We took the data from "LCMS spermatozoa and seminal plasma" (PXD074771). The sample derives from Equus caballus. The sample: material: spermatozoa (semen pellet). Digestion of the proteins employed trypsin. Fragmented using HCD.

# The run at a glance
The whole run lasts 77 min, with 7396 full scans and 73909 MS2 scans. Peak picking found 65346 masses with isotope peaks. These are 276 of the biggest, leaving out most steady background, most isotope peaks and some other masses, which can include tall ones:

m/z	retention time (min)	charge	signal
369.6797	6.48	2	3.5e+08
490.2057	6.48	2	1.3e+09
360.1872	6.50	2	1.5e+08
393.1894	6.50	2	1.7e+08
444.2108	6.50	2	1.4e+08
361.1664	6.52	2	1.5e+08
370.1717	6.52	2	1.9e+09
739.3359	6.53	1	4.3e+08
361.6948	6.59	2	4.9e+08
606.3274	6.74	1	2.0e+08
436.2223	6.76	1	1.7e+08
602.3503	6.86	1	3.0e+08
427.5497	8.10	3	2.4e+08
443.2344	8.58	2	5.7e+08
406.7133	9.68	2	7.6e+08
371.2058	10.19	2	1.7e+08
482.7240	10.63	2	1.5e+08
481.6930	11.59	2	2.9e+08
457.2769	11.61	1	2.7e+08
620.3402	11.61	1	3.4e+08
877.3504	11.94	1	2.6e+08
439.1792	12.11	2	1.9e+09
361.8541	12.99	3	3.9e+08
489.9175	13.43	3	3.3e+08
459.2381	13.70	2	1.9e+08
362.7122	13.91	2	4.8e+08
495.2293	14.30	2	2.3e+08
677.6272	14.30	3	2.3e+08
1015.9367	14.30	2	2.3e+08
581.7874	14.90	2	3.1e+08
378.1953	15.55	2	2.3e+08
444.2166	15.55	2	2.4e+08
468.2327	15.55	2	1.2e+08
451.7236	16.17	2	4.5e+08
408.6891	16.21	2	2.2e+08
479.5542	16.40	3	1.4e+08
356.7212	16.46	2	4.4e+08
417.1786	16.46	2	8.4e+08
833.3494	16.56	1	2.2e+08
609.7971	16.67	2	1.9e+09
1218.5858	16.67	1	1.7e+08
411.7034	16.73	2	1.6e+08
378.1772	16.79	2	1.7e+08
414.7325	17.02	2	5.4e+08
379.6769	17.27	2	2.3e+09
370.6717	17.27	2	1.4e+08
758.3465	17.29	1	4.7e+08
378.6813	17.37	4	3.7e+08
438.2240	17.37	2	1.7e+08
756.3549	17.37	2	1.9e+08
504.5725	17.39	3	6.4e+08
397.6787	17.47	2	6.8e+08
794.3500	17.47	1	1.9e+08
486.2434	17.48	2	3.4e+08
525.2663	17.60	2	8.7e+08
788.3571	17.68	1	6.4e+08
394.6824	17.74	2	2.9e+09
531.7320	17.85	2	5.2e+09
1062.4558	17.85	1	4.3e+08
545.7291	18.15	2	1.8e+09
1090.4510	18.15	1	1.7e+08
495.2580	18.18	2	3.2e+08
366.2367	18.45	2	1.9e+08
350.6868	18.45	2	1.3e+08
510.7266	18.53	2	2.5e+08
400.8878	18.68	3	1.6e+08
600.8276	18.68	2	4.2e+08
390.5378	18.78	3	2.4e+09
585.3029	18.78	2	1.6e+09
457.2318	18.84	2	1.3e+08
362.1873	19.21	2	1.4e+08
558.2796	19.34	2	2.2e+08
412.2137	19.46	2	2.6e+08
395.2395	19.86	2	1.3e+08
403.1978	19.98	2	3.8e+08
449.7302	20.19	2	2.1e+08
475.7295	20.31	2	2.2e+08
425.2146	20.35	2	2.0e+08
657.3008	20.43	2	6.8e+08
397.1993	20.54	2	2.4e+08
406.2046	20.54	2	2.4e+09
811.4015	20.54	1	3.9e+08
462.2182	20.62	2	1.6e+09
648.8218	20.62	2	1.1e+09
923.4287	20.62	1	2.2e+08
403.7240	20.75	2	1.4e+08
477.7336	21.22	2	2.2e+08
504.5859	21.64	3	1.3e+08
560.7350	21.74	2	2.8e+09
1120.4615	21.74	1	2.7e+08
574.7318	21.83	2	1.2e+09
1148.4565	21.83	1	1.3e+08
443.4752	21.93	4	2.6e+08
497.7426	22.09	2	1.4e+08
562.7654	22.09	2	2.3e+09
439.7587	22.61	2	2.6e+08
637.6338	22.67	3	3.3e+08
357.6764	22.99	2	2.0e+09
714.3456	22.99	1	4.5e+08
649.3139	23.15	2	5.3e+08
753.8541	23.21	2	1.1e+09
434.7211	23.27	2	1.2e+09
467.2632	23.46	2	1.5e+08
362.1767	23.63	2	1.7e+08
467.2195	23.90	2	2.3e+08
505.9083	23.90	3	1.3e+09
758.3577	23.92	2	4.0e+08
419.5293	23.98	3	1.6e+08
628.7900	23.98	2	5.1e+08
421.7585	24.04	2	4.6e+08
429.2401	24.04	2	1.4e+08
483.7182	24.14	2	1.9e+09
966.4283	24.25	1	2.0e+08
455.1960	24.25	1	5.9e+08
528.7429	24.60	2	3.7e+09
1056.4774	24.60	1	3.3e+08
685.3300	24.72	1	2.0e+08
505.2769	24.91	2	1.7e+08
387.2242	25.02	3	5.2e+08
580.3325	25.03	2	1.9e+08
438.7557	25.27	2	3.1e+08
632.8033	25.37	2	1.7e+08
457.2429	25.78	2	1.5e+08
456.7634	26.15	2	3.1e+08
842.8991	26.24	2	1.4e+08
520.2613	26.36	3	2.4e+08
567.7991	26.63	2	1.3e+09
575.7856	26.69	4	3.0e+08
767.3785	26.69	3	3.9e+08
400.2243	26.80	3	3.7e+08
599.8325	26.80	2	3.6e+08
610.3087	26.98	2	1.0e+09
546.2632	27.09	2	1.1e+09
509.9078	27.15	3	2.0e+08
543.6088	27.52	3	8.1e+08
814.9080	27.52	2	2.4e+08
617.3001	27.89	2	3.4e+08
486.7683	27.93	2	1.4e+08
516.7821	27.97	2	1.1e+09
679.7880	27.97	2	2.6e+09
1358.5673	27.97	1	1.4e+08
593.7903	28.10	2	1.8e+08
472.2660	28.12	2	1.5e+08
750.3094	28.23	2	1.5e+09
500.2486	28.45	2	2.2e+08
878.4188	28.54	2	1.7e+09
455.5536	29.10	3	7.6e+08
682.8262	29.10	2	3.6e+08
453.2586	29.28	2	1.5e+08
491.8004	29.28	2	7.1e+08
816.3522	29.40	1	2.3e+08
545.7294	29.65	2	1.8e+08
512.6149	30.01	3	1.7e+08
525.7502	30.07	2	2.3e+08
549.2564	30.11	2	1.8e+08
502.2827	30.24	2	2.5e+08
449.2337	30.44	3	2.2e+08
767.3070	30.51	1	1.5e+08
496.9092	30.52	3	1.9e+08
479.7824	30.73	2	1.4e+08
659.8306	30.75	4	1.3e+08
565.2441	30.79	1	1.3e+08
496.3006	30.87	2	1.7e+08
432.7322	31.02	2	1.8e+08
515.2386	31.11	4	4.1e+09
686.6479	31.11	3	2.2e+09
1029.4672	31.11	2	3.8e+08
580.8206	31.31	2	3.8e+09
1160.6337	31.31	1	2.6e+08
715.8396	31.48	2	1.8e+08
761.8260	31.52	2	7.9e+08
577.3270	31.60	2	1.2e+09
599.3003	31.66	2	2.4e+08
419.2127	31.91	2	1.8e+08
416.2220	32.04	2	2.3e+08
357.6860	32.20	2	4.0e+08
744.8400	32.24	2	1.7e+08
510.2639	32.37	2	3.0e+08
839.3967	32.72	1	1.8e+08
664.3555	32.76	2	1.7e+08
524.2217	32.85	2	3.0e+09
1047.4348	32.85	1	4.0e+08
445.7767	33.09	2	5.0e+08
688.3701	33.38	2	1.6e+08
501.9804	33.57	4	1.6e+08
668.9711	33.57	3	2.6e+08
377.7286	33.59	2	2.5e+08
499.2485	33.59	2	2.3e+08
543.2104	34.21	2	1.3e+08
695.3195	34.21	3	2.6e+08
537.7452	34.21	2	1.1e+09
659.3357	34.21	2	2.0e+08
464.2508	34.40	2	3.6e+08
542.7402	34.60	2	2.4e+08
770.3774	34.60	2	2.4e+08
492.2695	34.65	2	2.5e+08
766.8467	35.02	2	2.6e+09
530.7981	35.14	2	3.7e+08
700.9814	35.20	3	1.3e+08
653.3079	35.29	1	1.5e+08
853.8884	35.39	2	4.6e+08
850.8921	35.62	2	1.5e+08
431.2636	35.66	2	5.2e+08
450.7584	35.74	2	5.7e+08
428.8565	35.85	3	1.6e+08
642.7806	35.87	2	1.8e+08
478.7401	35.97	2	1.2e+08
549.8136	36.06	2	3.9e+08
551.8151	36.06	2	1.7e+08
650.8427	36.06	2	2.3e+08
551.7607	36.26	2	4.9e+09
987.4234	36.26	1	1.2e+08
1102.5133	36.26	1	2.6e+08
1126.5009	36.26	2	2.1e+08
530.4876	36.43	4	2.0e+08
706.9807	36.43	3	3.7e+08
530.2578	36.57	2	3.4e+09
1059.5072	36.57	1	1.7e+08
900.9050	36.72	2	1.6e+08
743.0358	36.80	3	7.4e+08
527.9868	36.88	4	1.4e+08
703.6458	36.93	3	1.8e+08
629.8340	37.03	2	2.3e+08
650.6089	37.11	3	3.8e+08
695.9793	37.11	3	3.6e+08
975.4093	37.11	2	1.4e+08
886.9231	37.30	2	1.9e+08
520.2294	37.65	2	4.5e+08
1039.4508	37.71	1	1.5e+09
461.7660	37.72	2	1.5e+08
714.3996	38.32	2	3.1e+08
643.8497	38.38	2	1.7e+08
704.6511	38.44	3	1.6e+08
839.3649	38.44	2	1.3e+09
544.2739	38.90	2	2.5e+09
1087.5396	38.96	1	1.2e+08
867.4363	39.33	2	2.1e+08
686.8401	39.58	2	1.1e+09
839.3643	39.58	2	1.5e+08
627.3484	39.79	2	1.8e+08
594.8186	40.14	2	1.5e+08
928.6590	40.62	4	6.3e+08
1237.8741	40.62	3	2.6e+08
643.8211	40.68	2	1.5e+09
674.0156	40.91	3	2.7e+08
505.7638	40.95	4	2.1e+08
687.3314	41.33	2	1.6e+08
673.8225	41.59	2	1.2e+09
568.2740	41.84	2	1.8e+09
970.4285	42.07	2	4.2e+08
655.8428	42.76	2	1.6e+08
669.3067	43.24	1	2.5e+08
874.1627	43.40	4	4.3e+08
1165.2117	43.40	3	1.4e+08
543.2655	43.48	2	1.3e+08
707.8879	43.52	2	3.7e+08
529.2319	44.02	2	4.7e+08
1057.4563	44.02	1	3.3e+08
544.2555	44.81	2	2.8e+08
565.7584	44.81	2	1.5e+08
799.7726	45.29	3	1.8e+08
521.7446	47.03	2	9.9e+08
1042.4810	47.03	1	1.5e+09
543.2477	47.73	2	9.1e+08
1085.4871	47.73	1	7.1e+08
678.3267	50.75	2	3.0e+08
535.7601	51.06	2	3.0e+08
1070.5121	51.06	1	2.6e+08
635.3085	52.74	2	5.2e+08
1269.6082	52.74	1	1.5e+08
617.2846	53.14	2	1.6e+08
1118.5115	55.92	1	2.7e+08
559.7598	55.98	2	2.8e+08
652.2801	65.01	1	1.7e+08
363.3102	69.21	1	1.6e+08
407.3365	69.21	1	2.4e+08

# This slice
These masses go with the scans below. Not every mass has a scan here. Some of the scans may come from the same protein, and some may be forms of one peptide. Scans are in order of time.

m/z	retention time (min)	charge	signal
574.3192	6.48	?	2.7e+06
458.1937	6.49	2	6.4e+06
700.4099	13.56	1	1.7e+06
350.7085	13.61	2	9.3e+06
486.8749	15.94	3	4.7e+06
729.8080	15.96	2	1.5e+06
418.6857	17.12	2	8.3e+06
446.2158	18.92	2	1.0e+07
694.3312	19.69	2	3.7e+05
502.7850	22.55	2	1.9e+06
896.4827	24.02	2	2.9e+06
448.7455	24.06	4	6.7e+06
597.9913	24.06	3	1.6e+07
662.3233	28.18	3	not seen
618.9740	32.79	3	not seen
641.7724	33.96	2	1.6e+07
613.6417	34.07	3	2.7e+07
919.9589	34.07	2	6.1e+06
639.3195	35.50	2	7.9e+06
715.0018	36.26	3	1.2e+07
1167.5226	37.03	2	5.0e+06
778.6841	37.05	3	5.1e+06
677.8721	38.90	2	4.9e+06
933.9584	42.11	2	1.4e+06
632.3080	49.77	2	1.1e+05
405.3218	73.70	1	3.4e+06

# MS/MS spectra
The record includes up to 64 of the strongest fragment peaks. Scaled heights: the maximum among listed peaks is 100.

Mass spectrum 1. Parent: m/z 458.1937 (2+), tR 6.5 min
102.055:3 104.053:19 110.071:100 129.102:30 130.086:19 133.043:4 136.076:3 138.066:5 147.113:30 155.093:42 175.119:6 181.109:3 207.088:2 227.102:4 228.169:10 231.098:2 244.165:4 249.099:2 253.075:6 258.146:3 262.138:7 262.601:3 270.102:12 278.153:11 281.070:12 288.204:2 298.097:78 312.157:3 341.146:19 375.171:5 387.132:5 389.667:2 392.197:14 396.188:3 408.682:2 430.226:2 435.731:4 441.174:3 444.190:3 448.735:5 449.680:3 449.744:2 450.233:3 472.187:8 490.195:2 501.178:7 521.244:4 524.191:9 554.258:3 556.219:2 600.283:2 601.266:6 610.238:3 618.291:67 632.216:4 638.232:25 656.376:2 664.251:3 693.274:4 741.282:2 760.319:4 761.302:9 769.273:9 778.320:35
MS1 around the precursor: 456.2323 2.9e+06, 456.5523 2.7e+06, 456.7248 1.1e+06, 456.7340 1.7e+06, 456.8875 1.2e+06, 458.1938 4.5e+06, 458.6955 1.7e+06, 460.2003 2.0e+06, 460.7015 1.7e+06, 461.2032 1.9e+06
What each peak is: 147.11 (y1), 278.15 (y2), 392.20 (y3), 521.24 (y4), 618.29 (y5), 778.32 (y6), 389.67 (y6++), 298.10 (b2), 524.19 (b4), 262.60 (b4++), 638.23 (b5), 769.27 (b6), 129.10 (y1-H2O), 130.09 (y1-NH3), 375.17 (y3-NH3), 600.28 (y5-H2O), 601.27 (y5-NH3), 760.32 (y6-H2O), 761.30 (y6-NH3), 270.10 (a2), 610.24 (a5), 741.28 (a6), 449.68 (p-NH3++), 227.10 (internal PE), 341.15 (internal PEN), 387.13 (internal C[+57.0215]PE), 472.19 (internal PENM), 501.18 (internal C[+57.0215]PEN), 102.06 (E immonium), 104.05 (M immonium), 110.07 (H immonium), 133.04 (C(cam) immonium)
Sequence: HC[+57.0215]PENMK
Chance of being right: 0.99
Runners-up: none close

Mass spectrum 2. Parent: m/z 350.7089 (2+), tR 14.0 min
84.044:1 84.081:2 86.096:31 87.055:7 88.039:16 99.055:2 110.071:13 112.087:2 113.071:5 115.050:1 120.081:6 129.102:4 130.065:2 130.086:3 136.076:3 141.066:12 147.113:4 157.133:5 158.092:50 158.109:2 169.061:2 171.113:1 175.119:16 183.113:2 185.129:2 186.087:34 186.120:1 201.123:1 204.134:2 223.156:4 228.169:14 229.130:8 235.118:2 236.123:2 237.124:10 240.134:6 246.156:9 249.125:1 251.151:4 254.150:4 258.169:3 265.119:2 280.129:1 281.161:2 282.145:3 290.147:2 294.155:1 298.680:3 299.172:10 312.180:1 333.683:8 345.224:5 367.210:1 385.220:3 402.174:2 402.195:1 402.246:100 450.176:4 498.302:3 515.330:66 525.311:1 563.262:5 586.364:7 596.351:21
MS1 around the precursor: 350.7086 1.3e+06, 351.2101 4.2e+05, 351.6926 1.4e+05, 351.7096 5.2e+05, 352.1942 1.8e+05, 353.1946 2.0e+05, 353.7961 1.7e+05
What each peak is: 175.12 (y1), 246.16 (y2), 345.22 (y3), 402.25 (y4), 515.33 (y5), 258.17 (y5++), 586.36 (y6), 186.09 (b2), 299.17 (b3), 229.13 (y2-NH3), 385.22 (y4-NH3), 498.30 (y5-NH3), 169.06 (b2-NH3), 281.16 (b3-H2O), 282.15 (b3-NH3), 87.06 (a1), 158.09 (a2), 157.13 (internal AI-CO), 171.11 (internal IG), 185.13 (internal AI), 86.10 (L/I immonium), 112.09 (R-NH3 immonium)
Sequence: NAIGVAR
Chance of being right: 0.99
Runners-up: none close

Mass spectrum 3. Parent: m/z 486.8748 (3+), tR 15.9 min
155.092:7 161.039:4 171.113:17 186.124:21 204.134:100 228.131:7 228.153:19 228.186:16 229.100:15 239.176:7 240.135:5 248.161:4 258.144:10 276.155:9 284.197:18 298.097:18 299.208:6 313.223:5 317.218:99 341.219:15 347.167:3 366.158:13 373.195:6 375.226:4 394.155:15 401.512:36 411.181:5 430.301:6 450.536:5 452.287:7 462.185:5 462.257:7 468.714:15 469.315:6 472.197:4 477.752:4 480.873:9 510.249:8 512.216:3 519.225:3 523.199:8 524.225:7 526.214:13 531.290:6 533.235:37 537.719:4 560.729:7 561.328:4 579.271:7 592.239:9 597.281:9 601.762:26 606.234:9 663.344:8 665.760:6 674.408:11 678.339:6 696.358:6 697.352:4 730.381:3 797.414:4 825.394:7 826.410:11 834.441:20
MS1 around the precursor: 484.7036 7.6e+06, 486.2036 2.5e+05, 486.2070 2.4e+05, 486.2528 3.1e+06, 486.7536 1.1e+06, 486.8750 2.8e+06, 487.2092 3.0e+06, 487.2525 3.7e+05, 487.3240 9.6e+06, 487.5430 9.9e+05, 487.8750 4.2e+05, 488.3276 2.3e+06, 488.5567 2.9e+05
What each peak is: 248.16 (y2), 468.71 (y7++), 533.24 (y8++), 601.76 (y9++), 401.51 (y9+++), 394.16 (b3), 523.20 (b4), 462.19 (b7++), 526.21 (b8++), 606.23 (b9++), 519.23 (y4-NH3), 524.23 (y8-H2O++), 229.10 (a2), 366.16 (a3), 480.87 (p-H2O+++)
Sequence: C[+39.9949]LHEERDQC[+57.0215]TK
Chance of being right: 0.75
Runners-up: none close

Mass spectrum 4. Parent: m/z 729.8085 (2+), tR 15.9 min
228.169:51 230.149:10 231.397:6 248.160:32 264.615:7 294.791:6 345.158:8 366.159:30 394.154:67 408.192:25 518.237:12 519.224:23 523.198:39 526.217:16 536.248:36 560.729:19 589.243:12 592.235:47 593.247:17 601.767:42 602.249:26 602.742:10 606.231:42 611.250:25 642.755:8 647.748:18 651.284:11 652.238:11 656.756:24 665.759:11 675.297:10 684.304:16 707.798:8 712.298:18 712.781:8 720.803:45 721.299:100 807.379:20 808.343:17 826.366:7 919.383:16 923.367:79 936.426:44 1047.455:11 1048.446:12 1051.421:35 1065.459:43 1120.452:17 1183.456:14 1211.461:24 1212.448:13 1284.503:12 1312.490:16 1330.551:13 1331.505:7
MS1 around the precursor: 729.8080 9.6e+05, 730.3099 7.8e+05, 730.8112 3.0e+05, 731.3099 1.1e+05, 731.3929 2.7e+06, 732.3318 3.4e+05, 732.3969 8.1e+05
What each peak is: 248.16 (y2), 408.19 (y3), 536.25 (y4), 651.28 (y5), 807.38 (y6), 936.43 (y7), 1065.46 (y8), 601.77 (y9++), 394.15 (b3), 523.20 (b4), 652.24 (b5), 808.34 (b6), 923.37 (b7), 1051.42 (b8), 526.22 (b8++), 1211.46 (b9), 606.23 (b9++), 1312.49 (b10), 656.76 (b10++), 230.15 (y2-H2O), 518.24 (y4-H2O), 519.22 (y4-NH3), 919.38 (y7-NH3), 1047.46 (y8-H2O), 1048.45 (y8-NH3), 593.25 (y9-NH3++), 647.75 (b10-H2O++), 366.16 (a3), 1183.46 (a9), 1284.50 (a10), 720.80 (p-H2O++), 721.30 (p-NH3++)
Sequence: C[+39.9949]LHEERDQC[+57.0215]TK
Chance of being right: 0.75
Runners-up: none close

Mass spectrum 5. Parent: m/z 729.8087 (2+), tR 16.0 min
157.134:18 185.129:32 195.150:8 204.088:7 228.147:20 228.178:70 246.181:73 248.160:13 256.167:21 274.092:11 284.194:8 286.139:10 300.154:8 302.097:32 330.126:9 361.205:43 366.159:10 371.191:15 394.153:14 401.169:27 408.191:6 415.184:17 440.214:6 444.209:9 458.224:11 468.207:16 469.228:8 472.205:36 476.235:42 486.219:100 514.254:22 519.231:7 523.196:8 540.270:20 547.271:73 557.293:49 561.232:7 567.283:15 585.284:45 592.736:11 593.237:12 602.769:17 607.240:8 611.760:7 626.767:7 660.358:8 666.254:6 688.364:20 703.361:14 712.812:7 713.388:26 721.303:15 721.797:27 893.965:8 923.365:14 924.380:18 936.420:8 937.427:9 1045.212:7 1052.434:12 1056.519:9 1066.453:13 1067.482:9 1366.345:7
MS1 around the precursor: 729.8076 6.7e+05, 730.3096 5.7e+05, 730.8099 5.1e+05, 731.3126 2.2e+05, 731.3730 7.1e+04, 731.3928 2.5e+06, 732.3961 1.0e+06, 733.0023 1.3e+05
What each peak is: 248.16 (y2), 408.19 (y3), 936.42 (y7), 394.15 (b3), 523.20 (b4), 923.37 (b7), 366.16 (a3), 937.43 (y7 13C)
Sequence: C[+39.9949]LHEERDQC[+57.0215]TK
Chance of being right: 0.40
Runners-up: none close

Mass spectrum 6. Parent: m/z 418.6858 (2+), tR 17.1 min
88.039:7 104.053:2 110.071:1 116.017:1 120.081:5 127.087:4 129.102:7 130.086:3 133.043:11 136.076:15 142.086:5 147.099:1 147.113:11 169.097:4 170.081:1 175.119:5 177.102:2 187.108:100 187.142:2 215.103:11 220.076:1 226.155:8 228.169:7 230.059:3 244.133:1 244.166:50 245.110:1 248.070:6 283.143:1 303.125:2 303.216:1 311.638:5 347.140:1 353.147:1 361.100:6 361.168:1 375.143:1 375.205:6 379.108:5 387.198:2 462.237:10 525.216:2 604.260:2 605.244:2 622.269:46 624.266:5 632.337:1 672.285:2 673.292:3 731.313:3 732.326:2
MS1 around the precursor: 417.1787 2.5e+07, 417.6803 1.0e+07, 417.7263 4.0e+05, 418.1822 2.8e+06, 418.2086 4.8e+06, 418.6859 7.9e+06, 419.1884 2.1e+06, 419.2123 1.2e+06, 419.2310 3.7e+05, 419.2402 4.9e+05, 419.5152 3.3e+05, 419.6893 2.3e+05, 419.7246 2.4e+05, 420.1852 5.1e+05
What each peak is: 147.11 (y1), 244.17 (y2), 375.21 (y3), 462.24 (y4), 622.27 (y5), 311.64 (y5++), 361.17 (y6++), 215.10 (b2), 129.10 (y1-H2O), 130.09 (y1-NH3), 226.16 (y2-H2O), 604.26 (y5-H2O), 605.24 (y5-NH3), 303.13 (y5-NH3++), 88.04 (a1), 187.11 (a2), 347.14 (a3), 220.08 (internal C[+57.0215]S-CO), 230.06 (internal C[+57.0215]S-H2O), 248.07 (internal C[+57.0215]S), 361.10 (internal C[+57.0215]SM-H2O), 379.11 (internal C[+57.0215]SM), 104.05 (M immonium), 133.04 (C(cam) immonium)
Sequence: DVC[+57.0215]SMPK
Chance of being right: 0.99
Runners-up: none close

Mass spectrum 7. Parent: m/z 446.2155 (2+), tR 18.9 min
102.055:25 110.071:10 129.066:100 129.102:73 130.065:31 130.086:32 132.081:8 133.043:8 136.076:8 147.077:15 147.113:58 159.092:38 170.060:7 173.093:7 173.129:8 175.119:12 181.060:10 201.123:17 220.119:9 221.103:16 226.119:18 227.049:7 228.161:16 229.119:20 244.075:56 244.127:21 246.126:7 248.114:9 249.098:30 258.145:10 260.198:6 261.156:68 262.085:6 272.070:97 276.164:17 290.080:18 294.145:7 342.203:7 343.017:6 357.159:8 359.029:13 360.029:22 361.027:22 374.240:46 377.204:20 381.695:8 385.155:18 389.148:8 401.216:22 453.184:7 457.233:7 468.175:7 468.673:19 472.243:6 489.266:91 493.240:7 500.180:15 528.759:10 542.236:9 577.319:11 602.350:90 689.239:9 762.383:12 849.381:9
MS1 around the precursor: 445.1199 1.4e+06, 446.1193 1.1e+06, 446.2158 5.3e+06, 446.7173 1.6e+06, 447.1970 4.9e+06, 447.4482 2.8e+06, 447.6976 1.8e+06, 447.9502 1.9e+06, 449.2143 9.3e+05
What each peak is: 147.11 (y1), 261.16 (y2), 374.24 (y3), 489.27 (y4), 602.35 (y5), 762.38 (y6), 381.70 (y6++), 290.08 (b2), 129.10 (y1-H2O), 130.09 (y1-NH3), 244.13 (y2-NH3), 472.24 (y4-NH3), 272.07 (b2-H2O), 385.16 (b3-H2O), 500.18 (b4-H2O), 102.06 (a1), 262.09 (a2), 201.12 (internal LD-CO), 229.12 (internal LD), 342.20 (internal LDL), 389.15 (internal C[+57.0215]LD), 133.04 (C(cam) immonium)
Sequence: EC[+57.0215]LDLNK
Chance of being right: 0.99
Runners-up: none close

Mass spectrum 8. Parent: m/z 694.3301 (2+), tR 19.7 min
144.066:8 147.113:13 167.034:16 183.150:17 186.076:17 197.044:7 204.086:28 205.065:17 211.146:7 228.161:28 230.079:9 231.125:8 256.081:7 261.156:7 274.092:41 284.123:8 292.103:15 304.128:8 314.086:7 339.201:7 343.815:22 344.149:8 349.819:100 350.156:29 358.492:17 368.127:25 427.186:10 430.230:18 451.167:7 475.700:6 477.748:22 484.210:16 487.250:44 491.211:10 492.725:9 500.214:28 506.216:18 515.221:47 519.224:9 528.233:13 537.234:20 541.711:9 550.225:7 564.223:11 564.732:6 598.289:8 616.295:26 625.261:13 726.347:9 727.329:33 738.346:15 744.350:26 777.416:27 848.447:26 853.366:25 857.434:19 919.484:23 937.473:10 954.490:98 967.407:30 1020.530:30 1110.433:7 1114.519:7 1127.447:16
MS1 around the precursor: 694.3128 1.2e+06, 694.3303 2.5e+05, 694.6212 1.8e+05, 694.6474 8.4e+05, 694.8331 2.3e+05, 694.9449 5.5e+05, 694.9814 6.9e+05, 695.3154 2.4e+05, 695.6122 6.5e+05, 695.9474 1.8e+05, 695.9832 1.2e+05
What each peak is: 147.11 (y1), 777.42 (y8), 848.45 (y9), 919.48 (y10), 1020.53 (y11), 205.07 (b2), 368.13 (b3), 304.13 (b3-CH4SO), 451.17 (b4-H2O)
Sequence: M[+15.9949]GYTAAGTSTNGLK
Chance of being right: 0.90
Runners-up: none close
Looks chimeric with: KHDEDIDNC[+57.0215]PLQEGPGEK (3+), giving 430.23 (y4), 487.25 (y5), 616.30 (y6), 625.26 (b5), 738.35 (b6), 744.35 (y7), 853.37 (b7), 857.43 (y8), 954.49 (y9), 967.41 (b8), 1114.52 (y10), 1127.45 (b9)

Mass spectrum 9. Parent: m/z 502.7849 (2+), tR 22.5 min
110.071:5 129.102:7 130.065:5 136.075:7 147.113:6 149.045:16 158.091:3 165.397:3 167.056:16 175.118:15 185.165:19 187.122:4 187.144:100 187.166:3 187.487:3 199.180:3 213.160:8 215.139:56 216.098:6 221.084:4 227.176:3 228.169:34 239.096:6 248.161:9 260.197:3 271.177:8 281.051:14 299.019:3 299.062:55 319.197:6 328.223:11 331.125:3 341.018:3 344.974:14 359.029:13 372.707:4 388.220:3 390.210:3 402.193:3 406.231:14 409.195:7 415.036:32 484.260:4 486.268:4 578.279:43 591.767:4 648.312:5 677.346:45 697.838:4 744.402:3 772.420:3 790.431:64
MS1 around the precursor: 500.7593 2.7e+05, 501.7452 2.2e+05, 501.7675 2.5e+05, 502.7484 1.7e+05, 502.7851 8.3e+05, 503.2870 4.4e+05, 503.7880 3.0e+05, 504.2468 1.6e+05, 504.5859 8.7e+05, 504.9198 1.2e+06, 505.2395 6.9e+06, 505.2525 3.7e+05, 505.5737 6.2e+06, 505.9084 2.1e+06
What each peak is: 147.11 (y1), 248.16 (y2), 319.20 (y3), 406.23 (y4), 578.28 (y6), 677.35 (y7), 790.43 (y8), 215.14 (b2), 328.22 (b3), 129.10 (y1-H2O), 388.22 (y4-H2O), 772.42 (y8-H2O), 187.14 (a2), 185.17 (internal LV-CO), 199.18 (internal LL-CO), 213.16 (internal LV), 227.18 (internal LL), 331.13 (internal GDSA)
Sequence: TLLVGDSATK
Chance of being right: 0.99
Runners-up: none close

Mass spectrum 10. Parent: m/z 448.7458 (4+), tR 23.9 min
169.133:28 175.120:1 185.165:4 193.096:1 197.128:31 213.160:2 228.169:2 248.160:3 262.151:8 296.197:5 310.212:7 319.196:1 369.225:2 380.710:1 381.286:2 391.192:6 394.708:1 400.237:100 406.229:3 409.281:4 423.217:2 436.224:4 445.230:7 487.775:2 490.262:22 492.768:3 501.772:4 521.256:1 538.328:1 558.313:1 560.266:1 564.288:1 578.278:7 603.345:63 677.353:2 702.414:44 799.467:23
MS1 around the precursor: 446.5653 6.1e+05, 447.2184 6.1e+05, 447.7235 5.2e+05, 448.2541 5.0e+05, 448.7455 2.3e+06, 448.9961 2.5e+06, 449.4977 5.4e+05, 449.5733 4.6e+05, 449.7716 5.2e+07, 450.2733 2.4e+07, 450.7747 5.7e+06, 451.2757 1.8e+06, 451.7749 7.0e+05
Relative to scan 9, this peptide measures about 787.40 Da heavier. The peaks in common include that scan's y2, y3, y4 and y6.
What each peak is: 248.16 (y2), 319.20 (y3), 406.23 (y4), 521.26 (y5), 578.28 (y6), 213.16 (b2), 394.71 (b7++), 445.23 (b8++), 501.77 (b9++), 558.31 (b10++), 560.27 (y6-H2O), 436.22 (b8-H2O++), 492.77 (b9-H2O++), 185.17 (a2)
Sequence: VLEHTAHTLLVGDSATK
Chance of being right: 0.90
Runners-up: none close

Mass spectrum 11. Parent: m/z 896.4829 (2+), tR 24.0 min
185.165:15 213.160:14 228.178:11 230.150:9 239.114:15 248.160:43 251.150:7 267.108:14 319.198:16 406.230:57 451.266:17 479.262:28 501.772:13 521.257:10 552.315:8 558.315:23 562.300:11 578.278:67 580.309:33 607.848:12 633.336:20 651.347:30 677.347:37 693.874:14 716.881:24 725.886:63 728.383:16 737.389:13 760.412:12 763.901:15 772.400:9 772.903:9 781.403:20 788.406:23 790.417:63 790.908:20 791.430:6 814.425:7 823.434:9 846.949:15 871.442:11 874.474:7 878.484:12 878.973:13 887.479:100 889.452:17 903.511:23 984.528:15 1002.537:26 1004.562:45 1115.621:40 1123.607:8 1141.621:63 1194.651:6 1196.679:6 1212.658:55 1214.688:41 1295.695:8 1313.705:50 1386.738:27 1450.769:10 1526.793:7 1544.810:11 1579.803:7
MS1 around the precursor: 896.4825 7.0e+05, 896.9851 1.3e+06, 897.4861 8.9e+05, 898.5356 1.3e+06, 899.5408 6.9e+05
The same neutral mass as scan 10, at another charge and at about the same time. Shared peaks include scan 10's b2, b9++, b10++, y2, y3, y4, y5 and y6.
What each peak is: 248.16 (y2), 319.20 (y3), 406.23 (y4), 521.26 (y5), 578.28 (y6), 677.35 (y7), 903.51 (y9), 1004.56 (y10), 1141.62 (y11), 1212.66 (y12), 1313.71 (y13), 1450.77 (y14), 725.89 (y14++), 1579.80 (y15), 846.95 (y16++), 213.16 (b2), 479.26 (b4), 580.31 (b5), 651.35 (b6), 788.41 (b7), 889.45 (b8), 1002.54 (b9), 501.77 (b9++), 1115.62 (b10), 558.32 (b10++), 1214.69 (b11), 607.85 (b11++), 1386.74 (b13), 693.87 (b13++), 737.39 (b14++), 1544.81 (b15), 772.90 (b15++), 823.43 (b16++), 230.15 (y2-H2O), 1123.61 (y11-H2O), 1194.65 (y12-H2O), 1295.70 (y13-H2O), 716.88 (y14-H2O++), 781.40 (y15-H2O++), 562.30 (b5-H2O), 633.34 (b6-H2O), 871.44 (b8-H2O), 984.53 (b9-H2O), 1196.68 (b11-H2O), 728.38 (b14-H2O++), 1526.79 (b15-H2O), 763.90 (b15-H2O++), 814.43 (b16-H2O++), 185.17 (a2), 451.27 (a4), 552.32 (a5), 760.41 (a7), 887.48 (p-H2O++), 239.11 (internal HT), 267.11 (internal EH)
Sequence: VLEHTAHTLLVGDSATK
Chance of being right: 0.99
Runners-up: none close

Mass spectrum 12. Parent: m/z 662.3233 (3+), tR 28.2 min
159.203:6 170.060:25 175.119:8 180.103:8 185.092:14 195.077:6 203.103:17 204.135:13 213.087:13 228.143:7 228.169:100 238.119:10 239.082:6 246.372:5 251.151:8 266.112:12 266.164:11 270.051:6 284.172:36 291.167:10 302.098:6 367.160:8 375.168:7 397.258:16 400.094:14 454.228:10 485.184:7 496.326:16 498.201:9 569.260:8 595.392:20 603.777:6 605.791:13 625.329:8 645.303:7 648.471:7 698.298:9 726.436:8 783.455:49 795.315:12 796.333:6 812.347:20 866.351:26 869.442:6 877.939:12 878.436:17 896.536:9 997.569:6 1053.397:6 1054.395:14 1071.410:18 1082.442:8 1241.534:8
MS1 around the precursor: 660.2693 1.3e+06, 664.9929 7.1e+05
What each peak is: 284.17 (y2), 397.26 (y3), 496.33 (y4), 595.39 (y5), 726.44 (y6), 783.46 (y7), 896.54 (y8), 877.94 (y16++), 213.09 (b2-H2O), 498.20 (b5-H2O), 1071.41 (b10-H2O), 1241.53 (b12-H2O), 203.10 (a2), 878.44 (y16++ 13C)
Sequence: ETGNNYGHDTIGMVVIHK
Chance of being right: 0.99
Runners-up: none close

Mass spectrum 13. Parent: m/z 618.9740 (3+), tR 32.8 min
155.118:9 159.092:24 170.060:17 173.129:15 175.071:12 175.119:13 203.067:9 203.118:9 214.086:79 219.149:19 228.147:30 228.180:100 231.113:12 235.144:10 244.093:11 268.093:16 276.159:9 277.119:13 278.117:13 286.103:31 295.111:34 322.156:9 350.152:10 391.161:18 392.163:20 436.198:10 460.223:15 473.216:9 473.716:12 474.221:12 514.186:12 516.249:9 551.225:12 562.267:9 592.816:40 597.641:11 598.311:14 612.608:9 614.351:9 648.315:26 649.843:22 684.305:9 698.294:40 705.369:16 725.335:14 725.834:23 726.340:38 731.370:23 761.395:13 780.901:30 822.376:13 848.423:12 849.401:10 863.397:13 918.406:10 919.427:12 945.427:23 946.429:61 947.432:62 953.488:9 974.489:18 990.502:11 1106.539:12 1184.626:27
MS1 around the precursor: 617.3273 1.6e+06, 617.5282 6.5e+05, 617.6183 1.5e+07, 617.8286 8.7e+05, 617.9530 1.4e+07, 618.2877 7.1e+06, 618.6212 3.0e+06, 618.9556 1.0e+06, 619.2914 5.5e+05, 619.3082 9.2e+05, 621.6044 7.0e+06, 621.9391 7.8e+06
What each peak is: 974.49 (y8), 1184.63 (y10), 592.82 (y10++), 649.84 (y11++), 731.37 (y12++), 780.90 (y13++), 295.11 (b2), 231.11 (b2-CH4SO), 597.64 (p-CH4SO+++)
Sequence: FM[+15.9949]VYNPLTNRPTEEK
Chance of being right: 0.90
Runners-up: none close

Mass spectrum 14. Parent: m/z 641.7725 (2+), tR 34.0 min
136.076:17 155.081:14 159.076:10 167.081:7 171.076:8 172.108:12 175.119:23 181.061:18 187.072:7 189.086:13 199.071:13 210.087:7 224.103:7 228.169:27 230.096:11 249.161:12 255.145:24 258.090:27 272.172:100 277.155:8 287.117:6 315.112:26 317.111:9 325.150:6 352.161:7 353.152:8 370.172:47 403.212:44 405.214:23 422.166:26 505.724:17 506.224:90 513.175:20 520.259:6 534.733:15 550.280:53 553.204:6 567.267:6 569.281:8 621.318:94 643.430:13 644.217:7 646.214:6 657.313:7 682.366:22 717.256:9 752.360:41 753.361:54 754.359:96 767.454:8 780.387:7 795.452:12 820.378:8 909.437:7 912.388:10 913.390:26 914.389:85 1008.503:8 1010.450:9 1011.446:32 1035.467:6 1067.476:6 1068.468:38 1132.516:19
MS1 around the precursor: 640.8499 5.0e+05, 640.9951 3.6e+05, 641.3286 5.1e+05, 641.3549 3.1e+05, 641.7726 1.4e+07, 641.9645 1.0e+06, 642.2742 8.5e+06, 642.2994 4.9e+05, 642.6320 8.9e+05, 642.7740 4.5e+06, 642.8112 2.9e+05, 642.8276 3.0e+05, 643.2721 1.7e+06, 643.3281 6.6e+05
What each peak is: 175.12 (y1), 272.17 (y2), 403.21 (y3), 550.28 (y4), 621.32 (y5), 752.36 (y6), 912.39 (y7), 255.15 (y2-NH3), 199.07 (b2-H2O), 513.18 (b5-H2O), 644.22 (b6-H2O), 189.09 (a2), 315.11 (internal GPC[+57.0215])
Sequence: ESGPC[+57.0215]MAFMPR
Chance of being right: 0.99
Runners-up: none close

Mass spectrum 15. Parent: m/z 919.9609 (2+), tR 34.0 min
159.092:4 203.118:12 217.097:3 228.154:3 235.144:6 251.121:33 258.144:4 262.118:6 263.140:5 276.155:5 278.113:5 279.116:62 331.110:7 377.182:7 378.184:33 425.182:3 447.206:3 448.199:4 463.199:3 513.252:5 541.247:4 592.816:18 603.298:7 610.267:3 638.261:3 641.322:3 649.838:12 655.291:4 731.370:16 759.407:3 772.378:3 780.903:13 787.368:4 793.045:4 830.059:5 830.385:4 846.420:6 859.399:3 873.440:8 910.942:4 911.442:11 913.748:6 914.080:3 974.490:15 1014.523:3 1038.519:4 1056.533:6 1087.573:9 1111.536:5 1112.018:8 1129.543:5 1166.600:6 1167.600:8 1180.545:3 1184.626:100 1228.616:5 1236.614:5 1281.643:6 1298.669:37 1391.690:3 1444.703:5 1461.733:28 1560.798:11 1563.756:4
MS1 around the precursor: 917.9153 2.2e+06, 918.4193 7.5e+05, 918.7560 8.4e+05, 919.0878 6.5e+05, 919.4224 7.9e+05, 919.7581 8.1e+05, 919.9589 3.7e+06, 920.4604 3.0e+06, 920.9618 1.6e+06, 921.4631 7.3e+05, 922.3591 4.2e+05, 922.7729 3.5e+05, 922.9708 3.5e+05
Against scan 13, this peptide measures about 15.99 Da lighter. The peaks in common include scan 13's y8, y10, y10++, y11++, y12++ and y13++. Shifted by that mass: that scan's b2 to 279.12.
What each peak is: 276.16 (y2), 603.30 (y5), 873.44 (y7), 974.49 (y8), 1087.57 (y9), 1184.63 (y10), 592.82 (y10++), 1298.67 (y11), 649.84 (y11++), 1461.73 (y12), 731.37 (y12++), 1560.80 (y13), 780.90 (y13++), 846.42 (y14++), 279.12 (b2), 378.18 (b3), 541.25 (b4), 655.29 (b5), 1236.61 (b10), 1563.76 (b13), 258.14 (y2-H2O), 1167.60 (y10-NH3), 1281.64 (y11-NH3), 641.32 (y11-NH3++), 1444.70 (y12-NH3), 638.26 (b5-NH3), 251.12 (a2), 513.25 (a4), 911.44 (p-NH3++), 235.14 (internal VY-CO), 263.14 (internal VY), 278.11 (internal YN), 377.18 (internal VYN)
Sequence: FMVYNPLTNRPTEEK
Chance of being right: 0.99
Runners-up: none close

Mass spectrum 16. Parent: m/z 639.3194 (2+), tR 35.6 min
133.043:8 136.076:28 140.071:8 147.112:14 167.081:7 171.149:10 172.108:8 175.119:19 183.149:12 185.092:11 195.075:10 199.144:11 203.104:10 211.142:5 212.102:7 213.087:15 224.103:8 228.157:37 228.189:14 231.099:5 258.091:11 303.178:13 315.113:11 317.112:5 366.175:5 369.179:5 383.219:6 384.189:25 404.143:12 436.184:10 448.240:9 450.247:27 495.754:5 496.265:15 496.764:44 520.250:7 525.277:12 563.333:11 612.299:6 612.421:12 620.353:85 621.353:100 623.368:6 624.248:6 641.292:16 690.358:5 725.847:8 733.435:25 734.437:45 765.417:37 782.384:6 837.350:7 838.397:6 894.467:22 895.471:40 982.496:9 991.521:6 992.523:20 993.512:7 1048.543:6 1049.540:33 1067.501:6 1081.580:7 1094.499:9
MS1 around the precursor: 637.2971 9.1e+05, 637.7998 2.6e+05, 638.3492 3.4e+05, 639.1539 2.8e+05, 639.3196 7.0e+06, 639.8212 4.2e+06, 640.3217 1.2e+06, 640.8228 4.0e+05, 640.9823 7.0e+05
What each peak is: 175.12 (y1), 303.18 (y2), 450.25 (y3), 563.33 (y4), 620.35 (y5), 733.44 (y6), 231.10 (b2), 213.09 (b2-H2O), 203.10 (a2), 315.11 (internal GPC[+57.0215]), 133.04 (C(cam) immonium)
Sequence: ETGPC[+57.0215]LGLFQR
Chance of being right: 0.99
Runners-up: none close

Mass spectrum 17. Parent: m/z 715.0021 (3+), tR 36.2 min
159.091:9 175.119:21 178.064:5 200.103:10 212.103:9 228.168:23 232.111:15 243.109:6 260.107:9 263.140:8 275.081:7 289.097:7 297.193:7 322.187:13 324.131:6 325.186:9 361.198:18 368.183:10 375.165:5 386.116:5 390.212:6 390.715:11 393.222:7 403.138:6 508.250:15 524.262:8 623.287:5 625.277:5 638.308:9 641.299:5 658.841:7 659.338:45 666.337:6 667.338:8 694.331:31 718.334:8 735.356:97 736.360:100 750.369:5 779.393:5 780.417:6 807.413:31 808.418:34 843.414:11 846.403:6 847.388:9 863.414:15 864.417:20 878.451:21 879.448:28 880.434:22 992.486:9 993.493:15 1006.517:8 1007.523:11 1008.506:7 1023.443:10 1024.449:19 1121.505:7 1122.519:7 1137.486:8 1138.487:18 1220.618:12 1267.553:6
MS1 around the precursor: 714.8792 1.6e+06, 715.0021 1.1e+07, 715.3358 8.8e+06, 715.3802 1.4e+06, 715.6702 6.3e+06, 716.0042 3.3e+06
What each peak is: 175.12 (y1), 361.20 (y2), 524.26 (y3), 638.31 (y4), 735.36 (y5), 368.18 (y5++), 863.41 (y6), 1023.44 (y7), 1137.49 (y8), 322.19 (b3), 393.22 (b4), 508.25 (b5), 694.33 (b6), 807.41 (b7), 878.45 (b8), 1006.52 (b9), 718.33 (y5-NH3), 666.34 (a6), 324.13 (internal HAD), 375.17 (internal PNY), 403.14 (internal QNC[+57.0215]), 159.09 (W immonium)
Sequence: ALHADWLAQNC[+57.0215]QPNYWR
Chance of being right: 0.99
Runners-up: none close

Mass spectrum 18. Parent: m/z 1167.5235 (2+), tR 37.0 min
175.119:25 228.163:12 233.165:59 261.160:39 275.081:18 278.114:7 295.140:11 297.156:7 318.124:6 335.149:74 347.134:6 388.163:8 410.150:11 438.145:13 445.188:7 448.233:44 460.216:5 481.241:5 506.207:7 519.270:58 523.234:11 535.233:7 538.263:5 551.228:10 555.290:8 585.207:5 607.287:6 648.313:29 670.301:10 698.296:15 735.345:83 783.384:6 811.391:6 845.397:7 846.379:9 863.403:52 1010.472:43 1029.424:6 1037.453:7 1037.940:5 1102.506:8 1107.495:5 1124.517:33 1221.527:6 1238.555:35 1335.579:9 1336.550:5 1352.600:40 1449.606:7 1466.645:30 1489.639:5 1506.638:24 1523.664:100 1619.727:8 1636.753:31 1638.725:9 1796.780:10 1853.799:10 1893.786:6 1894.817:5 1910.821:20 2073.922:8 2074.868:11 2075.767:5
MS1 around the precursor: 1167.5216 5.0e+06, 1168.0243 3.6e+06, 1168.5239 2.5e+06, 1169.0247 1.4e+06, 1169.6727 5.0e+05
What each peak is: 175.12 (y1), 335.15 (y2), 448.23 (y3), 519.27 (y4), 648.31 (y5), 735.35 (y6), 863.40 (y7), 1010.47 (y8), 1124.52 (y9), 1238.56 (y10), 1352.60 (y11), 1466.65 (y12), 1523.66 (y13), 1636.75 (y14), 1796.78 (y15), 1853.80 (y16), 1910.82 (y17), 1037.45 (y18++), 261.16 (b2), 481.24 (b4), 538.26 (b5), 698.30 (b6), 318.12 (y2-NH3), 845.40 (y7-H2O), 846.38 (y7-NH3), 1107.50 (y9-NH3), 1221.53 (y10-NH3), 1335.58 (y11-NH3), 1449.61 (y12-NH3), 1506.64 (y13-NH3), 1619.73 (y14-NH3), 1893.79 (y17-NH3), 233.17 (a2), 670.30 (a6), 275.08 (internal GGC[+57.0215]), 278.11 (internal YGG), 388.16 (internal GGC[+57.0215]L), 438.15 (internal YGGC[+57.0215]), 445.19 (internal C[+57.0215]LGN)
Sequence: FIYGGC[+57.0215]LGNNNNFQSEAIC[+57.0215]R
Chance of being right: 0.99
Runners-up: none close

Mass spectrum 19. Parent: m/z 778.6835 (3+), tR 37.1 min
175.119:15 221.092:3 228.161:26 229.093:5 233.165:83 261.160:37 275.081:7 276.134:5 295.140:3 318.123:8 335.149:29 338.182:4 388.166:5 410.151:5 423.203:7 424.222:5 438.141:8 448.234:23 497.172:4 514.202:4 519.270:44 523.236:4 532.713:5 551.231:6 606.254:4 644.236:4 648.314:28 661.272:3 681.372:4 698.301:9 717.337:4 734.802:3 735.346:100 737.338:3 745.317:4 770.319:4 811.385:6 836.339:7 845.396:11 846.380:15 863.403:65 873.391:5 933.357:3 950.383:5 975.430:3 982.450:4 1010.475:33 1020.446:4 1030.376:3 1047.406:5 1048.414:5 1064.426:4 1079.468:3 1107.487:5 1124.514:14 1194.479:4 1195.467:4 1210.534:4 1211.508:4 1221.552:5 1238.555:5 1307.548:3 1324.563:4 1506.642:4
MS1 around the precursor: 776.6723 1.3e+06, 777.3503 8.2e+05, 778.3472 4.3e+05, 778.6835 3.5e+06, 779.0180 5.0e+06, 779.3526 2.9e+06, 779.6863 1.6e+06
Same neutral mass as scan 18, at another charge and at about the same time. Recurring here: scan 18's y3, y4, y5, y6, y7, y8, y9 and y10.
What each peak is: 175.12 (y1), 335.15 (y2), 448.23 (y3), 519.27 (y4), 648.31 (y5), 735.35 (y6), 863.40 (y7), 1010.48 (y8), 1124.51 (y9), 1238.56 (y10), 261.16 (b2), 424.22 (b3), 698.30 (b6), 811.39 (b7), 982.45 (b9), 1210.53 (b11), 1324.56 (b12), 318.12 (y2-NH3), 717.34 (y6-H2O), 845.40 (y7-H2O), 846.38 (y7-NH3), 423.20 (y7-H2O++), 1107.49 (y9-NH3), 1506.64 (y13-NH3), 1079.47 (b10-NH3), 1307.55 (b12-NH3), 233.17 (a2), 221.09 (internal YG), 229.09 (internal NN), 275.08 (internal GGC[+57.0215]), 276.13 (internal FQ), 388.17 (internal GGC[+57.0215]L), 438.14 (internal YGGC[+57.0215])
Sequence: FIYGGC[+57.0215]LGNNNNFQSEAIC[+57.0215]R
Chance of being right: 0.99
Runners-up: none close

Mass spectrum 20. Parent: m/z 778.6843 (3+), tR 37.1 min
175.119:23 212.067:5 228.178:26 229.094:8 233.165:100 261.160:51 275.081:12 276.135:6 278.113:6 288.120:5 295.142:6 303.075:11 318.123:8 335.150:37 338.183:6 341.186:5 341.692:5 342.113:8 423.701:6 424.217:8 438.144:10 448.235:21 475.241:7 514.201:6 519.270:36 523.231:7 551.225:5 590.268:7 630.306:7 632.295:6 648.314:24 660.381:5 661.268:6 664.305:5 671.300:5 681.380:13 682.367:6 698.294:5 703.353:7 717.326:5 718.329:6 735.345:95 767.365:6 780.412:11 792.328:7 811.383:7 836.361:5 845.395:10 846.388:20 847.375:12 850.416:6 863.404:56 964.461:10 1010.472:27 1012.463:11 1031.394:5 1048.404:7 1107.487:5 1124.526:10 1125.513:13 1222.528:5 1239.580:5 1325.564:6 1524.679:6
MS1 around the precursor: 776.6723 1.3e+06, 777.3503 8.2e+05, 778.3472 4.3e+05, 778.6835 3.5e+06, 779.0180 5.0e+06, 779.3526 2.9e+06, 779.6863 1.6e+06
The same neutral mass as scan 18, at another charge and at about the same time. Recurring here: scan 18's y2, y3, y4, y5, y6, y7, y8 and y9.
What each peak is: 175.12 (y1), 335.15 (y2), 448.24 (y3), 519.27 (y4), 648.31 (y5), 735.35 (y6), 863.40 (y7), 1010.47 (y8), 1124.53 (y9), 261.16 (b2), 424.22 (b3), 698.29 (b6), 811.38 (b7), 318.12 (y2-NH3), 630.31 (y5-H2O), 717.33 (y6-H2O), 845.40 (y7-H2O), 846.39 (y7-NH3), 1107.49 (y9-NH3), 233.17 (a2), 229.09 (internal NN), 275.08 (internal GGC[+57.0215]), 276.14 (internal FQ), 278.11 (internal YGG), 288.12 (internal SEA), 438.14 (internal YGGC[+57.0215])
Sequence: FIYGGC[+57.0215]LGNNNNFQSEAIC[+57.0215]R
Chance of being right: 0.99
Runners-up: none close

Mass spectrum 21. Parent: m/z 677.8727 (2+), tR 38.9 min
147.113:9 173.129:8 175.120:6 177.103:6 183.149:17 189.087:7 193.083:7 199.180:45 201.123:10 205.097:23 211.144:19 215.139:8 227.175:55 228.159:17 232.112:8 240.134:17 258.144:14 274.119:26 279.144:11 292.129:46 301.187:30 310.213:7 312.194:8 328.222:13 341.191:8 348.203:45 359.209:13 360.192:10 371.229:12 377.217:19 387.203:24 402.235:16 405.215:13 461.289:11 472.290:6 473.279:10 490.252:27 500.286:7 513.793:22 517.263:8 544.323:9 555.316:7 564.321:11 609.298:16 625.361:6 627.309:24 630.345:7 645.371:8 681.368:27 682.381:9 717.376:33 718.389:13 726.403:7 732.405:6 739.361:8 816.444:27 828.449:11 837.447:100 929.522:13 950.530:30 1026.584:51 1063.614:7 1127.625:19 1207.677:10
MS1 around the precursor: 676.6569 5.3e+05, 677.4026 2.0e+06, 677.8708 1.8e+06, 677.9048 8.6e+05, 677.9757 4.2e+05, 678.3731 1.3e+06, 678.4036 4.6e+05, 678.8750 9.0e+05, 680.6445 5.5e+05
What each peak is: 193.08 (y2), 490.25 (y5), 627.31 (y6), 837.45 (y8), 950.53 (y9), 1063.61 (y10), 1207.68 (y12), 205.10 (b2), 292.13 (b3), 405.22 (b4), 609.30 (y6-H2O), 274.12 (b3-H2O), 387.20 (b4-H2O), 500.29 (b5-H2O), 177.10 (a2), 377.22 (a4), 240.13 (internal GSL-H2O), 258.14 (internal GSL), 348.20 (internal PIH), 371.23 (internal GSLL), 461.29 (internal LPIH), 544.32 (internal PIHPV), 645.37 (internal PIHPVT)
Sequence: FGSLLPIHPVTSS
Chance of being right: 0.99
Runners-up: none close
Looks chimeric with: ILTPLVSLDTPGK (2+), giving 147.11 (y1), 227.18 (b2), 301.19 (y3), 328.22 (b3), 402.24 (y4), 517.26 (y5), 630.35 (y6), 717.38 (y7), 816.44 (y8), 1026.58 (y10), 1127.63 (y11)

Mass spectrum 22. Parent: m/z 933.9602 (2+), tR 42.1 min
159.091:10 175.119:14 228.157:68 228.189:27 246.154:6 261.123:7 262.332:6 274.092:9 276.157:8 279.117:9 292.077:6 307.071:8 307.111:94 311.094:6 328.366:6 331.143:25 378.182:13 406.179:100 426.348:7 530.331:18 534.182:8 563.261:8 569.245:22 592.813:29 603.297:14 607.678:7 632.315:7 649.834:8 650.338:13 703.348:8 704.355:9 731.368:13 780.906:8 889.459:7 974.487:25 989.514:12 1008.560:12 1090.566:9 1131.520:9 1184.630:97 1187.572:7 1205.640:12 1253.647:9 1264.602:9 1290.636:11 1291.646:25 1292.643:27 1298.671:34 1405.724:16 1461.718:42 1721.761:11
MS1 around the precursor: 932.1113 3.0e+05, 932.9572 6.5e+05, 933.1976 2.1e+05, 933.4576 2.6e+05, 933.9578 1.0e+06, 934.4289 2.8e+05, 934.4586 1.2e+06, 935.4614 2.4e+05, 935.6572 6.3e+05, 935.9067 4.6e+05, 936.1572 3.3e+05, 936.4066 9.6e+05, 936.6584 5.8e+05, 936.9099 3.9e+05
Against scan 15, this peptide measures about 28.00 Da heavier. The peaks in common include scan 15's y8, y10, y10++, y11, y11++, y12, y12++ and y13++. Shifted by that mass: scan 15's b2 to 307.11, b3 to 406.18, b4 to 569.25, b10 to 1264.60.
What each peak is: 276.16 (y2), 603.30 (y5), 974.49 (y8), 1184.63 (y10), 592.81 (y10++), 1298.67 (y11), 649.83 (y11++), 1461.72 (y12), 731.37 (y12++), 780.91 (y13++), 307.11 (b2), 406.18 (b3), 569.25 (b4), 1264.60 (b10), 279.12 (a2), 378.18 (a3), 650.34 (y11++ 13C)
Sequence: [+27.9949]-FMVYNPLTNRPTEEK
Chance of being right: 0.90
Runners-up: none close

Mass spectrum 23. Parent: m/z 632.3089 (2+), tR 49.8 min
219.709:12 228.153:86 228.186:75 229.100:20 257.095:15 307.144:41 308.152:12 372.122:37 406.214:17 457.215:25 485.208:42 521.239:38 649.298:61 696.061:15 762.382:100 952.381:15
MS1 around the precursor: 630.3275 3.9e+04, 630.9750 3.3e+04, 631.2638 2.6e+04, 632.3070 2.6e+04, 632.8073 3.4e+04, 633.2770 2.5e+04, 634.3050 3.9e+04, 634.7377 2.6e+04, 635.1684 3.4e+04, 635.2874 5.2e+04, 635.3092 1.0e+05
What each peak is: 307.14 (y2), 406.21 (y3), 521.24 (y4), 649.30 (y5), 762.38 (y6)
Sequence: C[+57.0215]LDLLQDVC[+57.0215]K
Chance of being right: 0.99
Runners-up: none close

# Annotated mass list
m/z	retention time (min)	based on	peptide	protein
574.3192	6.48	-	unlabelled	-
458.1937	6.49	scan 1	HC[+57.0215]PENMK	Eppin (A0A3Q2L4H4)
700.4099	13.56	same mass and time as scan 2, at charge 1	NAIGVAR	AGA
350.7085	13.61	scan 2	NAIGVAR	AGA
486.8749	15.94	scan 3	C[+39.9949]LHEERDQC[+57.0215]TK (uncertain)	Eppin (A0A3Q2L4H4), if the peptide is right
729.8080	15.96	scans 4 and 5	C[+39.9949]LHEERDQC[+57.0215]TK (uncertain)	Eppin (A0A3Q2L4H4), if the peptide is right
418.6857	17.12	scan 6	DVC[+57.0215]SMPK	Eppin (A0A3Q2L4H4)
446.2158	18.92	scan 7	EC[+57.0215]LDLNK	Eppin (A0A3Q2L4H4)
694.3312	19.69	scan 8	M[+15.9949]GYTAAGTSTNGLK	AGA
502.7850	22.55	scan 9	TLLVGDSATK	AGA
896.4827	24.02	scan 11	VLEHTAHTLLVGDSATK	AGA
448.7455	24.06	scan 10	VLEHTAHTLLVGDSATK	AGA
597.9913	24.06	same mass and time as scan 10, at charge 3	VLEHTAHTLLVGDSATK	AGA
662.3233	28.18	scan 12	ETGNNYGHDTIGMVVIHK	AGA
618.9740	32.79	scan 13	FM[+15.9949]VYNPLTNRPTEEK	AGA
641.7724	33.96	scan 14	ESGPC[+57.0215]MAFMPR	Eppin (A0A3Q2L4H4)
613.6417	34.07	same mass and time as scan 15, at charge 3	FMVYNPLTNRPTEEK	AGA
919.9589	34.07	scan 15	FMVYNPLTNRPTEEK	AGA
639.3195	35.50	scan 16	ETGPC[+57.0215]LGLFQR	Eppin (A0A3Q2L4H4)
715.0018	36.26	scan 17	ALHADWLAQNC[+57.0215]QPNYWR	AGA
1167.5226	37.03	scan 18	FIYGGC[+57.0215]LGNNNNFQSEAIC[+57.0215]R	Eppin (A0A3Q2L4H4)
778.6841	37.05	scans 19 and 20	FIYGGC[+57.0215]LGNNNNFQSEAIC[+57.0215]R	Eppin (A0A3Q2L4H4)
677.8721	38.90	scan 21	FGSLLPIHPVTSS	PTPA
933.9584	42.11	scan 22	[+27.9949]-FMVYNPLTNRPTEEK	AGA
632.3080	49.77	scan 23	C[+57.0215]LDLLQDVC[+57.0215]K	Eppin (A0A3Q2L4H4)
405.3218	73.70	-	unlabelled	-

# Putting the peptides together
- Scans 1, 6, 7, 14, 16, 18, 19, 20 and 23: 7 peptides of Eppin (A0A3Q2L4H4). These scans cover residues 127-136, 140-150, 211-217, 226-250 and 263-282 of its 296 residues. Scans 3, 4 and 5 may belong here too.
- Scans 2, 8, 9, 10, 11, 12, 13, 15, 17 and 22: 7 peptides of N(4)-(Beta-N-acetylglucosaminyl)-L-asparaginase (AGA, A0A5F5PLI4). These scans cover residues 110-116, 118-134, 153-169, 197-228 and 328-342 of its 346 residues.